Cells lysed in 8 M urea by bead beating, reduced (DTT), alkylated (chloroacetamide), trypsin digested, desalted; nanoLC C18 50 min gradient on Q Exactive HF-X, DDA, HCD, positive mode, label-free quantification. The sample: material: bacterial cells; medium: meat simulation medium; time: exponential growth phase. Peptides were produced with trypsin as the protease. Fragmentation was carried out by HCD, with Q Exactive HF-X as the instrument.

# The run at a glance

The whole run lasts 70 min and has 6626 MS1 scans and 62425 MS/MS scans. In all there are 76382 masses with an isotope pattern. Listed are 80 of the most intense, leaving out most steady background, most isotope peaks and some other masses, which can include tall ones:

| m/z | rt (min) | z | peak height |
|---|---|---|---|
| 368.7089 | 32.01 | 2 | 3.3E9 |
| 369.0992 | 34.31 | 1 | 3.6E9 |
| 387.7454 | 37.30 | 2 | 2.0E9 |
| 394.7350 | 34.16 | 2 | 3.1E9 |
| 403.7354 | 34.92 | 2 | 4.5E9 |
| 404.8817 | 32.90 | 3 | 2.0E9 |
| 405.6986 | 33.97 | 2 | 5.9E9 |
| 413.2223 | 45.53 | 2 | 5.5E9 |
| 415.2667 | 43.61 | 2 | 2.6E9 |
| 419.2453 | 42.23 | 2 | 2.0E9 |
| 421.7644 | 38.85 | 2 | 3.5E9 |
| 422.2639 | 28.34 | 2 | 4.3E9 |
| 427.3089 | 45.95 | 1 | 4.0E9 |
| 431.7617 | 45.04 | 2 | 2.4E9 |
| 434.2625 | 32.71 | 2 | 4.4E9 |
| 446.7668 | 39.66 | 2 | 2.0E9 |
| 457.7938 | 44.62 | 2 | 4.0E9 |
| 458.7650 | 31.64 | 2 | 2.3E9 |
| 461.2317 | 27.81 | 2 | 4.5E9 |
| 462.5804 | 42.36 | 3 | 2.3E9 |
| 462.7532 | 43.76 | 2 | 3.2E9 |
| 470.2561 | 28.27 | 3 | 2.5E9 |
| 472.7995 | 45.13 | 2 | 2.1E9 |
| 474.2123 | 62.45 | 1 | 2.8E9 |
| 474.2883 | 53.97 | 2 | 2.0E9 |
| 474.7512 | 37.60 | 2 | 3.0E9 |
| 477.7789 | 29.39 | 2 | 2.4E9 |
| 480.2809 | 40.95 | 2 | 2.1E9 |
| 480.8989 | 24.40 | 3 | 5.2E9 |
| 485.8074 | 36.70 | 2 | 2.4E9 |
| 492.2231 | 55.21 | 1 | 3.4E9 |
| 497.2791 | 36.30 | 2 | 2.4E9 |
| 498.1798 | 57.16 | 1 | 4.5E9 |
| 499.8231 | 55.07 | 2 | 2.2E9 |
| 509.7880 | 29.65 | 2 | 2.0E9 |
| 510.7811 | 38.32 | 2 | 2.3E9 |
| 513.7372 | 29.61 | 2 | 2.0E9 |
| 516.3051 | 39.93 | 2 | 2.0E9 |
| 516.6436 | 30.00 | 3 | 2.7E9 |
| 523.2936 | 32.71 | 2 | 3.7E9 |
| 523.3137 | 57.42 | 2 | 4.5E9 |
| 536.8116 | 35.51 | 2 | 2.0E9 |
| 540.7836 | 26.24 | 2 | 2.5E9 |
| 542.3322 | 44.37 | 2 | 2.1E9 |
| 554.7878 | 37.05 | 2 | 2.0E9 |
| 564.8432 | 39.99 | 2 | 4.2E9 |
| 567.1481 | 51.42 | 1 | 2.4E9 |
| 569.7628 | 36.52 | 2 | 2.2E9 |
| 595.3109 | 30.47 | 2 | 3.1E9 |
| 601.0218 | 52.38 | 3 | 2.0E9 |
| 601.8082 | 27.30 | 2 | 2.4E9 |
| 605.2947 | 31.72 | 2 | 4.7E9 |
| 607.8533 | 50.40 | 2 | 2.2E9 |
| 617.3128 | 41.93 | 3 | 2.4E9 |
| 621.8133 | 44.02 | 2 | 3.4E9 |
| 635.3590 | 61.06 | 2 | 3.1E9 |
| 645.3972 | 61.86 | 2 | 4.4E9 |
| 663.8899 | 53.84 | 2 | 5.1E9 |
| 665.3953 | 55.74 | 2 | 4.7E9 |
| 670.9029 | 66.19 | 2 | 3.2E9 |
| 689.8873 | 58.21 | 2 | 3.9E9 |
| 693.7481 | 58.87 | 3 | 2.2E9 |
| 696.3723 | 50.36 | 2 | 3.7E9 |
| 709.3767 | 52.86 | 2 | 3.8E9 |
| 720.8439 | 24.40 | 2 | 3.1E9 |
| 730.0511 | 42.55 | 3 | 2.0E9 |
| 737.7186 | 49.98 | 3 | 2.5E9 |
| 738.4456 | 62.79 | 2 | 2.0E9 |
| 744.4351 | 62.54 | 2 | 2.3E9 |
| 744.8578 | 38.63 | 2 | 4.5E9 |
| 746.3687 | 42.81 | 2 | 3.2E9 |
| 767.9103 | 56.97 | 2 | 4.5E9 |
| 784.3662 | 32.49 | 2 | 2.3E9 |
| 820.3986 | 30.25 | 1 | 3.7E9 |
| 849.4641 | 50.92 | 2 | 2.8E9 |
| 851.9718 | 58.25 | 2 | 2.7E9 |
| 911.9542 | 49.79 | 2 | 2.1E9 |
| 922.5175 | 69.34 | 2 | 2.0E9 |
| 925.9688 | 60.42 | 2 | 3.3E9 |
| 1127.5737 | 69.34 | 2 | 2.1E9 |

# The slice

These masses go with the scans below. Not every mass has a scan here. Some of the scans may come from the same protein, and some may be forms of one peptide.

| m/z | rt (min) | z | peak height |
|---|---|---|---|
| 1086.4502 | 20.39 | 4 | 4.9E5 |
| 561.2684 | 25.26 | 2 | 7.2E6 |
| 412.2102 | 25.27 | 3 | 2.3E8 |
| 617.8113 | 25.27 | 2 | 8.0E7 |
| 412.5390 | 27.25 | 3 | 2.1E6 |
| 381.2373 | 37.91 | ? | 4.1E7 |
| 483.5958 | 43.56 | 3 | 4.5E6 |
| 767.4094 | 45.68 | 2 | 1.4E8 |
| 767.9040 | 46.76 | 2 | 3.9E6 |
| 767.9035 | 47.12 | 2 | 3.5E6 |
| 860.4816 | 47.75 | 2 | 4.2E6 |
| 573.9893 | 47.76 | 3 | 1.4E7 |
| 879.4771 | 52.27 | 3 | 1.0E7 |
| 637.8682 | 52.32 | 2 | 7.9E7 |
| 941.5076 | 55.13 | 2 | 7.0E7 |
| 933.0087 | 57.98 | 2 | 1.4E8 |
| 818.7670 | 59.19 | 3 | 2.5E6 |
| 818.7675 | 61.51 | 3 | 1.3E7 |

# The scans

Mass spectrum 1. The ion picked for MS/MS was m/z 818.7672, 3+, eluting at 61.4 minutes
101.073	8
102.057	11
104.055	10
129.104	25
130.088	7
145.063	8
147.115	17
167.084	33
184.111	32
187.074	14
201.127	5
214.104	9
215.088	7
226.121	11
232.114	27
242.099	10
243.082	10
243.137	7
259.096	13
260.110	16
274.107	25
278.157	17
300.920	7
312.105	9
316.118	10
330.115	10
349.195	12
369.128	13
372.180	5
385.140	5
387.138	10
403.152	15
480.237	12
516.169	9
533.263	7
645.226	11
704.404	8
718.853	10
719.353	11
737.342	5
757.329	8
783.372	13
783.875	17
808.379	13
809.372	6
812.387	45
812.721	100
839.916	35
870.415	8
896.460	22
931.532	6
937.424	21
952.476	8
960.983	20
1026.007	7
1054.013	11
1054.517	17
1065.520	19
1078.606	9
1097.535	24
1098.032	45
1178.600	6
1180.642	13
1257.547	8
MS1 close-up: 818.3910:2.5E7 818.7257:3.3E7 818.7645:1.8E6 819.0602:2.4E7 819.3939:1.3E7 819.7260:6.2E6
Likeliest peptide: ATAAFVGDDELAIGVLN[Deamidated]GAIDHGVK 30%; or EGTDVSVITYGAM[Oxidation]VREALKAAEK 20%; or another sequence or form 50%
The fragments do not clearly separate these candidates.
What each peak is, assuming the first:
147.115  y1
1180.642  y12
130.088  y1-NH3
1097.535  y22-NH3^2
226.121  b3-H2O
1098.032  y22-NH3^2 isotope

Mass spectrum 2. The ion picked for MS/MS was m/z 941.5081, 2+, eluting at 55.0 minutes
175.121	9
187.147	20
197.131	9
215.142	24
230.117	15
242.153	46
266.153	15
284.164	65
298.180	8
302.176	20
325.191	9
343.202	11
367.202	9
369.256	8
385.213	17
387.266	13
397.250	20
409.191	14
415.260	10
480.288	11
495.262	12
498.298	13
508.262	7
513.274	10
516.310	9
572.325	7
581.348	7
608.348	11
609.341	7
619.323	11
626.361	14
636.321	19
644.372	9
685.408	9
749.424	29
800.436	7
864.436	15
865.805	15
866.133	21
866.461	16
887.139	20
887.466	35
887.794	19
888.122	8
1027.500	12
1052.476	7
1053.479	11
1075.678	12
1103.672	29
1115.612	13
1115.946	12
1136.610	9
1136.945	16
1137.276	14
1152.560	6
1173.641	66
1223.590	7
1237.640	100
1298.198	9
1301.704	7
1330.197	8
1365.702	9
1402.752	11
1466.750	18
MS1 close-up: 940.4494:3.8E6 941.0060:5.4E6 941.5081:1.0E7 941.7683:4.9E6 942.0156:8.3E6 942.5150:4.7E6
Likeliest peptide: LSTITQPLYDIGAVSM[Oxidation]R isolated at M+1 98%
What each peak is:
175.121  y1
409.191  y3
508.262  y4
636.321  y6
864.436  y8
1027.500  y9
1237.640  y11
619.323  y11^2
1365.702  y12
1466.750  y13
302.176  b3
415.260  b4
516.310  b5
644.372  b6
572.325  y6-CH4SO
685.408  y7-CH4SO
800.436  y8-CH4SO
1173.641  y11-CH4SO
1301.704  y12-CH4SO
1402.752  y13-CH4SO
284.164  b3-H2O
397.250  b4-H2O
498.298  b5-H2O
626.361  b6-H2O
387.266  a4
242.153  internal-IGA
325.191  internal-ITQ-H2O
343.202  internal-ITQ

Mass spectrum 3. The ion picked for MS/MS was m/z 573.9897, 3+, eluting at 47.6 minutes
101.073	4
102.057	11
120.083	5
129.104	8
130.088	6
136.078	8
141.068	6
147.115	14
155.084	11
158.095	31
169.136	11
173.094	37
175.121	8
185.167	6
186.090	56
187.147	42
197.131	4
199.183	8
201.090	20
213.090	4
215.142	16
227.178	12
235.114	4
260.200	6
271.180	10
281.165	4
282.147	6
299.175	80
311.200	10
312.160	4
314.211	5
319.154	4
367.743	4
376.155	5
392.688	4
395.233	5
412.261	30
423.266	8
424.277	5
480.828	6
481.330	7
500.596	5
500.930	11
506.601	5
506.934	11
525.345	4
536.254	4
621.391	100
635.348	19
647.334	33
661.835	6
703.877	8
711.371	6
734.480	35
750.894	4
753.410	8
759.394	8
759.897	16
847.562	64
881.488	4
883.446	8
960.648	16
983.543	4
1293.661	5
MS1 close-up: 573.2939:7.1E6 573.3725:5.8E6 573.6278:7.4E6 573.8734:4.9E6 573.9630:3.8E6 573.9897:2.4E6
Likeliest peptide: TIVLPYNIADRDTTK 90%
What each peak is:
147.115  y1
1293.661  y11
647.334  y11^2
703.877  y12^2
753.410  y13^2
215.142  b2
314.211  b3
129.104  y1-H2O
130.088  y1-NH3
197.131  b2-H2O
187.147  a2
136.078  imm Y

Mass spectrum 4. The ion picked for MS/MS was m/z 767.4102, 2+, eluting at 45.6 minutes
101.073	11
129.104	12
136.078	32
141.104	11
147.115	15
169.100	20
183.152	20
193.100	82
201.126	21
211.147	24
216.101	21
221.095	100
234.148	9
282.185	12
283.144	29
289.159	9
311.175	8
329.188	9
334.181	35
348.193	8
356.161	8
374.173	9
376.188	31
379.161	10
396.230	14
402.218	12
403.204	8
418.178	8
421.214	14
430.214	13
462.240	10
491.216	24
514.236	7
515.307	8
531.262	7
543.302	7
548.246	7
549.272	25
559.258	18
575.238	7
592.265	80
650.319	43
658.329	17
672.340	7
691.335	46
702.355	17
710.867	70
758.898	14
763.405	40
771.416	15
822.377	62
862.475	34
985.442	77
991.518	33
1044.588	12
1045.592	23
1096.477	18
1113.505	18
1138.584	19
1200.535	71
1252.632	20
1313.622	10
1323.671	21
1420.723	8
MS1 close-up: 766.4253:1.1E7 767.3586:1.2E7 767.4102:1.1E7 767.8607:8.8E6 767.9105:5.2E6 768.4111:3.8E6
Likeliest peptide: IPANFEVITSNNSK 99%
What each peak is:
147.115  y1
234.148  y2
348.193  y3
462.240  y4
549.272  y5
650.319  y6
763.405  y7
862.475  y8
991.518  y9
1138.584  y10
1252.632  y11
1323.671  y12
1420.723  y13
710.867  y13^2
211.147  b2
282.185  b3
396.230  b4
543.302  b5
672.340  b6
771.416  b7
129.104  y1-H2O
531.262  y5-H2O
702.355  y13-NH3^2
183.152  a2
515.307  a5
758.898  parent-NH3^2
283.144  internal-PAN
430.214  internal-PANF
559.258  internal-PANFE
658.329  internal-PANFEV

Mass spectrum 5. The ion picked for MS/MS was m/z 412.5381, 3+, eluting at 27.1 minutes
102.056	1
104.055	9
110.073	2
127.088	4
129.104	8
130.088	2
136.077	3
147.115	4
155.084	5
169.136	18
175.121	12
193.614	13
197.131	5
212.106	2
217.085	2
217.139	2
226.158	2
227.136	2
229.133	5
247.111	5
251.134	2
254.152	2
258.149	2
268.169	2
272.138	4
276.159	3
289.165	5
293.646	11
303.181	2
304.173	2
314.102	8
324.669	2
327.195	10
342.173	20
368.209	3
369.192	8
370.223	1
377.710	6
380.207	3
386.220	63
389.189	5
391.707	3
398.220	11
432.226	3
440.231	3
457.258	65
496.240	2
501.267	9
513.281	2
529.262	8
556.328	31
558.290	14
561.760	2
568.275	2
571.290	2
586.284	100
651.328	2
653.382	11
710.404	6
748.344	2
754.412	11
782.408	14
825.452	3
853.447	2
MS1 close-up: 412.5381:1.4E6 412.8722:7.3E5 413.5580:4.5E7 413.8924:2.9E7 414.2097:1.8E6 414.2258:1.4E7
Likeliest peptide: LMN[Deamidated]KEEVDEK 80%; or another sequence or form 20%
What each peak is:
147.115  y1
276.159  y2
748.344  y6
496.240  y8^2
561.760  y9^2
129.104  y1-H2O
130.088  y1-NH3
258.149  y2-H2O
217.139  a2
102.056  imm E
104.055  imm M

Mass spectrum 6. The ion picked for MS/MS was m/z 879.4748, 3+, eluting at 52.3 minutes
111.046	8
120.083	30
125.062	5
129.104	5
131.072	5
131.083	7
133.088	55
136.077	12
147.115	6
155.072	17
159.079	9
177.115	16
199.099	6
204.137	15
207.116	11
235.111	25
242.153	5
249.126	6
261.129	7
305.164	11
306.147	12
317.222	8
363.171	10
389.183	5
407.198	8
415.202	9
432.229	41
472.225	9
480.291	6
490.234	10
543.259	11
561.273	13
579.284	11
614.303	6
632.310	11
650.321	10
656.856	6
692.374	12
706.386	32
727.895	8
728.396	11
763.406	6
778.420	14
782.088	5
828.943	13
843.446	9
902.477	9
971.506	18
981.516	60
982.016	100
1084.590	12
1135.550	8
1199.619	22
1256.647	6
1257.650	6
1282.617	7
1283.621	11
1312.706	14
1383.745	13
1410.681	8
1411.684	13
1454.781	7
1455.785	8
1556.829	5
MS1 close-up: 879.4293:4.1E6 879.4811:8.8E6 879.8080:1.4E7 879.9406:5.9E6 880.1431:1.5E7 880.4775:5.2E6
Likeliest peptide: no confident match

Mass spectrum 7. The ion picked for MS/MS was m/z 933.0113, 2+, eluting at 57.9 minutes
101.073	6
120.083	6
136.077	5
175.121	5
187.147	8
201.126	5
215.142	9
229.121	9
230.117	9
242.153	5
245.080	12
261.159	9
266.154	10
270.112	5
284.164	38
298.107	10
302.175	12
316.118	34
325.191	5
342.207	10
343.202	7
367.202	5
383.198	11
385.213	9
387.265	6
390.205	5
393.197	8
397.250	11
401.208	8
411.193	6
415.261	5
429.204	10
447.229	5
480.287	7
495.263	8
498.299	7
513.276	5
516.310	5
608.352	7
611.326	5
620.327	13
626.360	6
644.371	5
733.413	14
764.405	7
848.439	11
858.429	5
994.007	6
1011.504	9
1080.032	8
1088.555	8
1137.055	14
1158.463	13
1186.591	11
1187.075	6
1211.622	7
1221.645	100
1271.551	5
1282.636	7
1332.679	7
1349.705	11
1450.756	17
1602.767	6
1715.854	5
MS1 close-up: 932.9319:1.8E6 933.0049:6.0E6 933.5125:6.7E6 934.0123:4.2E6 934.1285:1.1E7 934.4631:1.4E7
Likeliest peptide: LSTITQPLYDIGAVSMR 99%
What each peak is:
175.121  y1
393.197  y3
620.327  y6
733.413  y7
848.439  y8
1011.504  y9
1221.645  y11
611.326  y11^2
1349.705  y12
1450.756  y13
201.126  b2
302.175  b3
415.261  b4
516.310  b5
644.371  b6
1332.679  y12-NH3
284.164  b3-H2O
397.250  b4-H2O
498.299  b5-H2O
626.360  b6-H2O
387.265  a4
187.147  internal-TI-CO
215.142  internal-TI
229.121  internal-DI
230.117  internal-TQ
242.153  internal-IGA
325.191  internal-ITQ-H2O
343.202  internal-ITQ
101.073  imm Q
136.077  imm Y

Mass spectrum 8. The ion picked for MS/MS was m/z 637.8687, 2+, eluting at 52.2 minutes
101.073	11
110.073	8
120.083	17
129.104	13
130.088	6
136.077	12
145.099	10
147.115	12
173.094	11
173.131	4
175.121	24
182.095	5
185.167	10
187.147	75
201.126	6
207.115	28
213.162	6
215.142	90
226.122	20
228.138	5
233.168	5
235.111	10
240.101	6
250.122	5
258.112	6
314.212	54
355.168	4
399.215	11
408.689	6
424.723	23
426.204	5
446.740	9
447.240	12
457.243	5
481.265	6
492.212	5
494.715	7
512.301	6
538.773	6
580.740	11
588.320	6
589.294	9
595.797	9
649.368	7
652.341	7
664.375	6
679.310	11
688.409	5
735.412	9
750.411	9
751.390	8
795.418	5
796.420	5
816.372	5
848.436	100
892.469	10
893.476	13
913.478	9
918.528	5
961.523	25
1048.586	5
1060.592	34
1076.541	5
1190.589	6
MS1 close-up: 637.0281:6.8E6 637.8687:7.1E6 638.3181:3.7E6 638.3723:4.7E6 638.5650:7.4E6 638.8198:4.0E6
Relative to scan 3, the neutral mass is about 445.22 Da lighter. Recurring here: scan 3's b2 and b3. Moved by the same mass, divided by the ion's charge: that scan's y11 to 848.436 (y7 here), y11^2 to 424.723 (y7^2 here), y12^2 to 481.265 (y8^2 here).
Likeliest peptide: TIVLPYNIADR 99%
What each peak is:
175.121  y1
588.320  y5
751.390  y6
848.436  y7
424.723  y7^2
961.523  y8
481.265  y8^2
1060.592  y9
215.142  b2
314.212  b3
457.243  y4-NH3
187.147  a2
185.167  internal-IV-CO
213.162  internal-IV
228.138  internal-NI
136.077  imm Y

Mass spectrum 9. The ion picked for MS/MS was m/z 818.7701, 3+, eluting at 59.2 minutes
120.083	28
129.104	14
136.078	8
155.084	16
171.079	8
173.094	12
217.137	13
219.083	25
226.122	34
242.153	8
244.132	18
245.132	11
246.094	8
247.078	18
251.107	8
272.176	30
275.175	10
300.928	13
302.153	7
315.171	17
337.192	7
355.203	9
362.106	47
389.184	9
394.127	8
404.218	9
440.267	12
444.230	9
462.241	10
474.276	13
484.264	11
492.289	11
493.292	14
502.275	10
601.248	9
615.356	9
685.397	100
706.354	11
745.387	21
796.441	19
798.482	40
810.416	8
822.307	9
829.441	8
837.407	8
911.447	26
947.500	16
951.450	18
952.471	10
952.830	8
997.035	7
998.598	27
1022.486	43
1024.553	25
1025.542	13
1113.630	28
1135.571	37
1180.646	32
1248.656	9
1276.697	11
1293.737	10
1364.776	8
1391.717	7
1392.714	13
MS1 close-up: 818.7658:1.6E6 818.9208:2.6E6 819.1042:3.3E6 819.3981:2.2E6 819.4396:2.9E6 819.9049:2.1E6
Likeliest peptide: ATAAFVGDDELAIGVLN[Deamidated]GAIDHGVK 90%
What each peak is:
440.267  y4
796.441  y8
1024.553  y10
1180.646  y12
1293.737  y13
1364.776  y14
947.500  y19^2
997.035  y20^2
173.094  b2
244.132  b3
315.171  b4
462.241  b5
129.104  y1-H2O
1276.697  y13-NH3
155.084  b2-H2O
226.122  b3-H2O
444.230  b5-H2O
242.153  internal-AIG
120.083  imm F

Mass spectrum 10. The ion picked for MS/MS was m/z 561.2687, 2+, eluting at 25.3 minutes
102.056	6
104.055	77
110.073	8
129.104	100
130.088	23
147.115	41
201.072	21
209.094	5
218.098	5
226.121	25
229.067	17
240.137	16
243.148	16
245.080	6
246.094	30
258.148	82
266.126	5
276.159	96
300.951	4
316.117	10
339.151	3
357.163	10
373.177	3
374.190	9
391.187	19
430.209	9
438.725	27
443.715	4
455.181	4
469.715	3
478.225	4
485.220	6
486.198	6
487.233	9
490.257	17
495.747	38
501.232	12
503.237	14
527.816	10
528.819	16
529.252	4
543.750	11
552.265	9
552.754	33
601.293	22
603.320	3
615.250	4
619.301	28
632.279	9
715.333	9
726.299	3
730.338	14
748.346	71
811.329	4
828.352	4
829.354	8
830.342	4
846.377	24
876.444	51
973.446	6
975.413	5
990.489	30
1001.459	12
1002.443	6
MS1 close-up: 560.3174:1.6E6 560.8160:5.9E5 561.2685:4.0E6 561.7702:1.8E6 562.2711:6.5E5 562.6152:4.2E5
Likeliest peptide: MNKEEVDEK 99%
What each peak is:
147.115  y1
276.159  y2
391.187  y3
490.257  y4
619.301  y5
748.346  y6
876.444  y7
438.725  y7^2
990.489  y8
495.747  y8^2
246.094  b2
374.190  b3
503.237  b4
632.279  b5
846.377  b7
975.413  b8
129.104  y1-H2O
130.088  y1-NH3
258.148  y2-H2O
373.177  y3-H2O
601.293  y5-H2O
730.338  y6-H2O
430.209  y7-NH3^2
487.233  y8-NH3^2
229.067  b2-NH3
357.163  b3-NH3
485.220  b4-H2O
615.250  b5-NH3
829.354  b7-NH3
218.098  a2
552.265  parent-H2O^2
552.754  parent-NH3^2
243.148  internal-NK
245.080  internal-DE
102.056  imm E
104.055  imm M

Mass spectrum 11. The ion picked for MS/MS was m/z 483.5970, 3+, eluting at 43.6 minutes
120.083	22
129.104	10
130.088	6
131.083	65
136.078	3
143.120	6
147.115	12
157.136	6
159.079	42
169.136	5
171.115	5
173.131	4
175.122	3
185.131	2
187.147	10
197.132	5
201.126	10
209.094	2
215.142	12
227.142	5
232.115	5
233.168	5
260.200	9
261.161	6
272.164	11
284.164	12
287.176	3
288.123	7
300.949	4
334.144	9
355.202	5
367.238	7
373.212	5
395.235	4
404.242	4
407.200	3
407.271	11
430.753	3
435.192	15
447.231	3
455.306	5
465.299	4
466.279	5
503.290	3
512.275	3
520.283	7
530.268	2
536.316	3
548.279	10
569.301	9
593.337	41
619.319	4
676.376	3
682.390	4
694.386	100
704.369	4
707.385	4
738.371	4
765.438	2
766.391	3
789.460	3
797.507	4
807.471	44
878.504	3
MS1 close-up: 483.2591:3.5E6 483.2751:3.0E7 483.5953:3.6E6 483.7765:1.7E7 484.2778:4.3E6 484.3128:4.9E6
Likeliest peptide: M[Oxidation]KETLFLGTYTK isolated at M+1 55%; or another sequence or form 45%
What each peak is:
147.115  y1
512.275  y4
569.301  y5
682.390  y6
619.319  b5
766.391  b6
129.104  y1-H2O
130.088  y1-NH3
120.083  imm F
136.078  imm Y

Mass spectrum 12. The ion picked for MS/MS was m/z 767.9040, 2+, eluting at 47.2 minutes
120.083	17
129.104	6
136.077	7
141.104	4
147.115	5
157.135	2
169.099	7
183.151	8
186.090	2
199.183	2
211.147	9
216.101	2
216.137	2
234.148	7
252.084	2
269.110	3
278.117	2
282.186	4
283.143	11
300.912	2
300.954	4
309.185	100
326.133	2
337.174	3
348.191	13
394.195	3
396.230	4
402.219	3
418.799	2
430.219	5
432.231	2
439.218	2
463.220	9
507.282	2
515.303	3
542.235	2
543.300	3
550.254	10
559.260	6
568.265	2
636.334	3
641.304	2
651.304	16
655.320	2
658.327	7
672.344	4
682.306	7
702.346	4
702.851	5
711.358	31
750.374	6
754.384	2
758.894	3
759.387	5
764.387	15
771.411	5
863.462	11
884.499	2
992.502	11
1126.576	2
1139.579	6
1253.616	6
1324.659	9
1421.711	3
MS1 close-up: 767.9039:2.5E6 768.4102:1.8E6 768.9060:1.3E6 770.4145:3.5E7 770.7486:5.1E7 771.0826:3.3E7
Against scan 4, the neutral mass is about 0.99 Da heavier. Recurring here: that scan's b3, b4, b5, b6, b7, y1, y2 and y3. Shifted by that mass: that scan's y4 to 463.220, y5 to 550.254, y6 to 651.304, y7 to 764.387, y8 to 863.462.
Likeliest peptide: IPANFEVITSN[Deamidated]NSK 95%; or IPANFEVITSNN[Deamidated]SK 5%
These differ only in where the modification sits.
What each peak is, assuming the first:
147.115  y1
234.148  y2
348.191  y3
463.220  y4
550.254  y5
651.304  y6
764.387  y7
863.462  y8
432.231  y8^2
992.502  y9
1139.579  y10
1253.616  y11
1324.659  y12
1421.711  y13
711.358  y13^2
211.147  b2
282.186  b3
396.230  b4
543.300  b5
672.344  b6
771.411  b7
884.499  b8
129.104  y1-H2O
216.137  y2-H2O
702.346  y13-H2O^2
702.851  y13-NH3^2
655.320  b6-NH3
754.384  b7-NH3
183.151  a2
515.303  a5
758.894  parent-H2O^2
759.387  parent-NH3^2
141.104  internal-PA-CO
169.099  internal-PA
186.090  internal-AN
283.143  internal-PAN
559.260  internal-PANFE
658.327  internal-PANFEV
120.083  imm F

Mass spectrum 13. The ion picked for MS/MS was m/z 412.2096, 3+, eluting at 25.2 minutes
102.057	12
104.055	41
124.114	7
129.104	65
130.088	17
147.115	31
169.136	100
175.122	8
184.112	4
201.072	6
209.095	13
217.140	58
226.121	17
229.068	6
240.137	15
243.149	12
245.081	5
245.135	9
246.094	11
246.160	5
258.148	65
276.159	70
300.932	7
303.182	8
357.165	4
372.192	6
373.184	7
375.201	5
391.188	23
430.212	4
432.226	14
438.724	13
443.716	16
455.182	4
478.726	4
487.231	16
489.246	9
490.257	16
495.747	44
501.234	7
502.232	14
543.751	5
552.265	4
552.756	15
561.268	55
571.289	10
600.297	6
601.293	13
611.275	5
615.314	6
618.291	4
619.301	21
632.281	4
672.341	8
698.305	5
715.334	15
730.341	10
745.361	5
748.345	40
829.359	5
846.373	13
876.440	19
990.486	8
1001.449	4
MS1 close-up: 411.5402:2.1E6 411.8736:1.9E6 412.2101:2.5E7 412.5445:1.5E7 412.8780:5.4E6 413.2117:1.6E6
Against scan 10, this peptide measures about 113.08 Da heavier. The two peak together, so the shorter may have broken off the longer in the ion source. Recurring here: that scan's y3, y4, y5, y6, y7, y7^2, y8 and y8^2. Moved by the same mass: scan 10's b5 to 745.361 (b6 here).
Likeliest peptide: LMNKEEVDEK 99%
What each peak is:
147.115  y1
276.159  y2
391.188  y3
490.257  y4
619.301  y5
748.345  y6
876.440  y7
438.724  y7^2
990.486  y8
495.747  y8^2
561.268  y9^2
245.135  b2
745.361  b6
373.184  b6^2
129.104  y1-H2O
130.088  y1-NH3
258.148  y2-H2O
601.293  y5-H2O
730.341  y6-H2O
430.212  y7-NH3^2
487.231  y8-NH3^2
552.265  y9-H2O^2
552.756  y9-NH3^2
217.140  a2
243.149  internal-NK
245.081  internal-DE
246.094  internal-MN
372.192  internal-NKE
501.234  internal-NKEE
102.057  imm E
104.055  imm M

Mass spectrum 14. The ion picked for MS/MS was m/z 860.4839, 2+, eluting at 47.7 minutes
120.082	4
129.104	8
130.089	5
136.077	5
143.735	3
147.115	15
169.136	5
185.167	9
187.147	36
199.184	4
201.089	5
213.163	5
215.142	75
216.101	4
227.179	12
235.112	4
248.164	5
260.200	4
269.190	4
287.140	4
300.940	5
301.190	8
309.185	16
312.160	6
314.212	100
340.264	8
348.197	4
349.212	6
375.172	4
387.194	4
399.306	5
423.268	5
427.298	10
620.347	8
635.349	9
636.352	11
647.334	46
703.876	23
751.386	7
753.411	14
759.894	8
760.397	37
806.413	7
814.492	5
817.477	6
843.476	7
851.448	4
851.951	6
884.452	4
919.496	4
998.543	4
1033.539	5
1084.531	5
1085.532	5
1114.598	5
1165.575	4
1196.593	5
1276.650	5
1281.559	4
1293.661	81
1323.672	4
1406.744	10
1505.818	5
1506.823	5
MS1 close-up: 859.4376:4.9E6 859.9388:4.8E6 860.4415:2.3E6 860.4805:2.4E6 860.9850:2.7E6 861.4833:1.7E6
The same neutral mass as scan 3, at another charge and at about the same time. The peaks in common include scan 3's b2, b3, y1, y11, y11^2, y12^2 and y13^2.
Likeliest peptide: TIVLPYNIADRDTTK 99%
What each peak is:
147.115  y1
248.164  y2
349.212  y3
620.347  y5
806.413  y7
919.496  y8
1033.539  y9
1293.661  y11
647.334  y11^2
1406.744  y12
703.876  y12^2
1505.818  y13
753.411  y13^2
215.142  b2
314.212  b3
427.298  b4
129.104  y1-H2O
130.089  y1-NH3
187.147  a2
185.167  internal-IV-CO
213.163  internal-IV
375.172  internal-PYN
136.077  imm Y
1506.823  y13 isotope

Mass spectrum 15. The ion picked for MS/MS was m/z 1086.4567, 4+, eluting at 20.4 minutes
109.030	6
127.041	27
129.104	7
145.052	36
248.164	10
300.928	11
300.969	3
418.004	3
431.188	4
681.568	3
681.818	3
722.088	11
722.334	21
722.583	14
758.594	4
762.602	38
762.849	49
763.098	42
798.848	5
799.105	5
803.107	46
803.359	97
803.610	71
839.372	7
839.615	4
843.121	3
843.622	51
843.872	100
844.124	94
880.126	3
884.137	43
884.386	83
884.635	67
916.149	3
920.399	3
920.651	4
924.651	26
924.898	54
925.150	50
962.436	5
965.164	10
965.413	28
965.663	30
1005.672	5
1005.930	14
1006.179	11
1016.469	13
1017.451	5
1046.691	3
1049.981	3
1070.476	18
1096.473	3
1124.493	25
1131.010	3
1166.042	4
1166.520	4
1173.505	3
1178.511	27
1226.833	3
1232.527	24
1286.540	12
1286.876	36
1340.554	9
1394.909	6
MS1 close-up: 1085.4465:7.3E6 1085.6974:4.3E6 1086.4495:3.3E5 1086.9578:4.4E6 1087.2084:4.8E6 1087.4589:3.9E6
Likeliest peptide: unassigned

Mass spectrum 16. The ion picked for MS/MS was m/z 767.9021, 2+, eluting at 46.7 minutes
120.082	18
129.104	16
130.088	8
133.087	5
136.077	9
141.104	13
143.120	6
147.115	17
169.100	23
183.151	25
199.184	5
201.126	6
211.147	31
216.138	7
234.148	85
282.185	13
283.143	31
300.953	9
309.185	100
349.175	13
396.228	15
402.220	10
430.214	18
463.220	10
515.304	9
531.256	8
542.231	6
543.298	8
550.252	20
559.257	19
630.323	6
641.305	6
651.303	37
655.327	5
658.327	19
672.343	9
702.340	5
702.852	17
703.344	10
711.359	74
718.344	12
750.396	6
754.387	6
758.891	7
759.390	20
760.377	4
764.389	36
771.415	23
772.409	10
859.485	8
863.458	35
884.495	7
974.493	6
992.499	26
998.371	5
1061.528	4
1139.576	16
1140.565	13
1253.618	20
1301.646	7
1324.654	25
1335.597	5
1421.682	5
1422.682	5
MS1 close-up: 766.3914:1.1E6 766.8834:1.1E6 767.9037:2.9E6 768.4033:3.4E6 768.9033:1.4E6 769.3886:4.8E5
Same precursor as scan 12 and at about the same time. A modification may sit on another residue here, which would move the fragments between the two sites. The peaks in common include that scan's y6, y7, y8, y9, y10, y11, y12 and y13^2.
Likeliest peptide: IPANFEVITSNN[Deamidated]SK 99%
What each peak is:
147.115  y1
234.148  y2
349.175  y3
463.220  y4
550.252  y5
651.303  y6
764.389  y7
863.458  y8
992.499  y9
1139.576  y10
1253.618  y11
1324.654  y12
711.359  y13^2
211.147  b2
282.185  b3
396.228  b4
543.298  b5
672.343  b6
771.415  b7
884.495  b8
1301.646  b12
129.104  y1-H2O
130.088  y1-NH3
216.138  y2-H2O
974.493  y9-H2O
702.852  y13-NH3^2
754.387  b7-NH3
183.151  a2
515.304  a5
758.891  parent-H2O^2
759.390  parent-NH3^2
141.104  internal-PA-CO
169.100  internal-PA
283.143  internal-PAN
430.214  internal-PANF
559.257  internal-PANFE
658.327  internal-PANFEV
120.082  imm F

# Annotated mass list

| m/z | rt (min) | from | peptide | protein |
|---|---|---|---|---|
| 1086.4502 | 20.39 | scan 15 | unassigned | - |
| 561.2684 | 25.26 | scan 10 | MNKEEVDEK | ccpA |
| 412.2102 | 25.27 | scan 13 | LMNKEEVDEK | ccpA |
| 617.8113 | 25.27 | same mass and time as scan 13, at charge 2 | LMNKEEVDEK | ccpA |
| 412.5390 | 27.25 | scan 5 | LMN[Deamidated]KEEVDEK (uncertain) | ccpA, if the peptide is right |
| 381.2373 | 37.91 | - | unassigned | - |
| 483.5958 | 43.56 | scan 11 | M[Oxidation]KETLFLGTYTK isolated at M+1 (uncertain) | Lactonase family protein (A0AAW9JP01), if the peptide is right |
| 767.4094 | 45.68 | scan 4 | IPANFEVITSNNSK | ccpA |
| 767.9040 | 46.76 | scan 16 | IPANFEVITSNN[Deamidated]SK | ccpA |
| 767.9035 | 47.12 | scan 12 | IPANFEVITSN[Deamidated]NSK (site uncertain) | ccpA |
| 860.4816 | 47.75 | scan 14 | TIVLPYNIADRDTTK | ccpA |
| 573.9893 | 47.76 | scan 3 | TIVLPYNIADRDTTK | ccpA |
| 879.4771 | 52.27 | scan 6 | unassigned | - |
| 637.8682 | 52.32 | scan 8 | TIVLPYNIADR | ccpA |
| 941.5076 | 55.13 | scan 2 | LSTITQPLYDIGAVSM[Oxidation]R isolated at M+1 | ccpA |
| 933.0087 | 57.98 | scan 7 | LSTITQPLYDIGAVSMR | ccpA |
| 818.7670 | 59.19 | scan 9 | ATAAFVGDDELAIGVLN[Deamidated]GAIDHGVK | ccpA |
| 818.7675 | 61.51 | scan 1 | ATAAFVGDDELAIGVLN[Deamidated]GAIDHGVK (only a guess) | ccpA, if the peptide is right |

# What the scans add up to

- Scans 2, 3, 4, 7, 8, 9, 10, 12, 13, 14 and 16: 7 peptides of Catabolite control protein A (ccpA, A0AAW9K3S8). These scans cover residues 241-279, 288-304 and 309-333 of its 334 residues. Scans 1 and 5 may belong here too.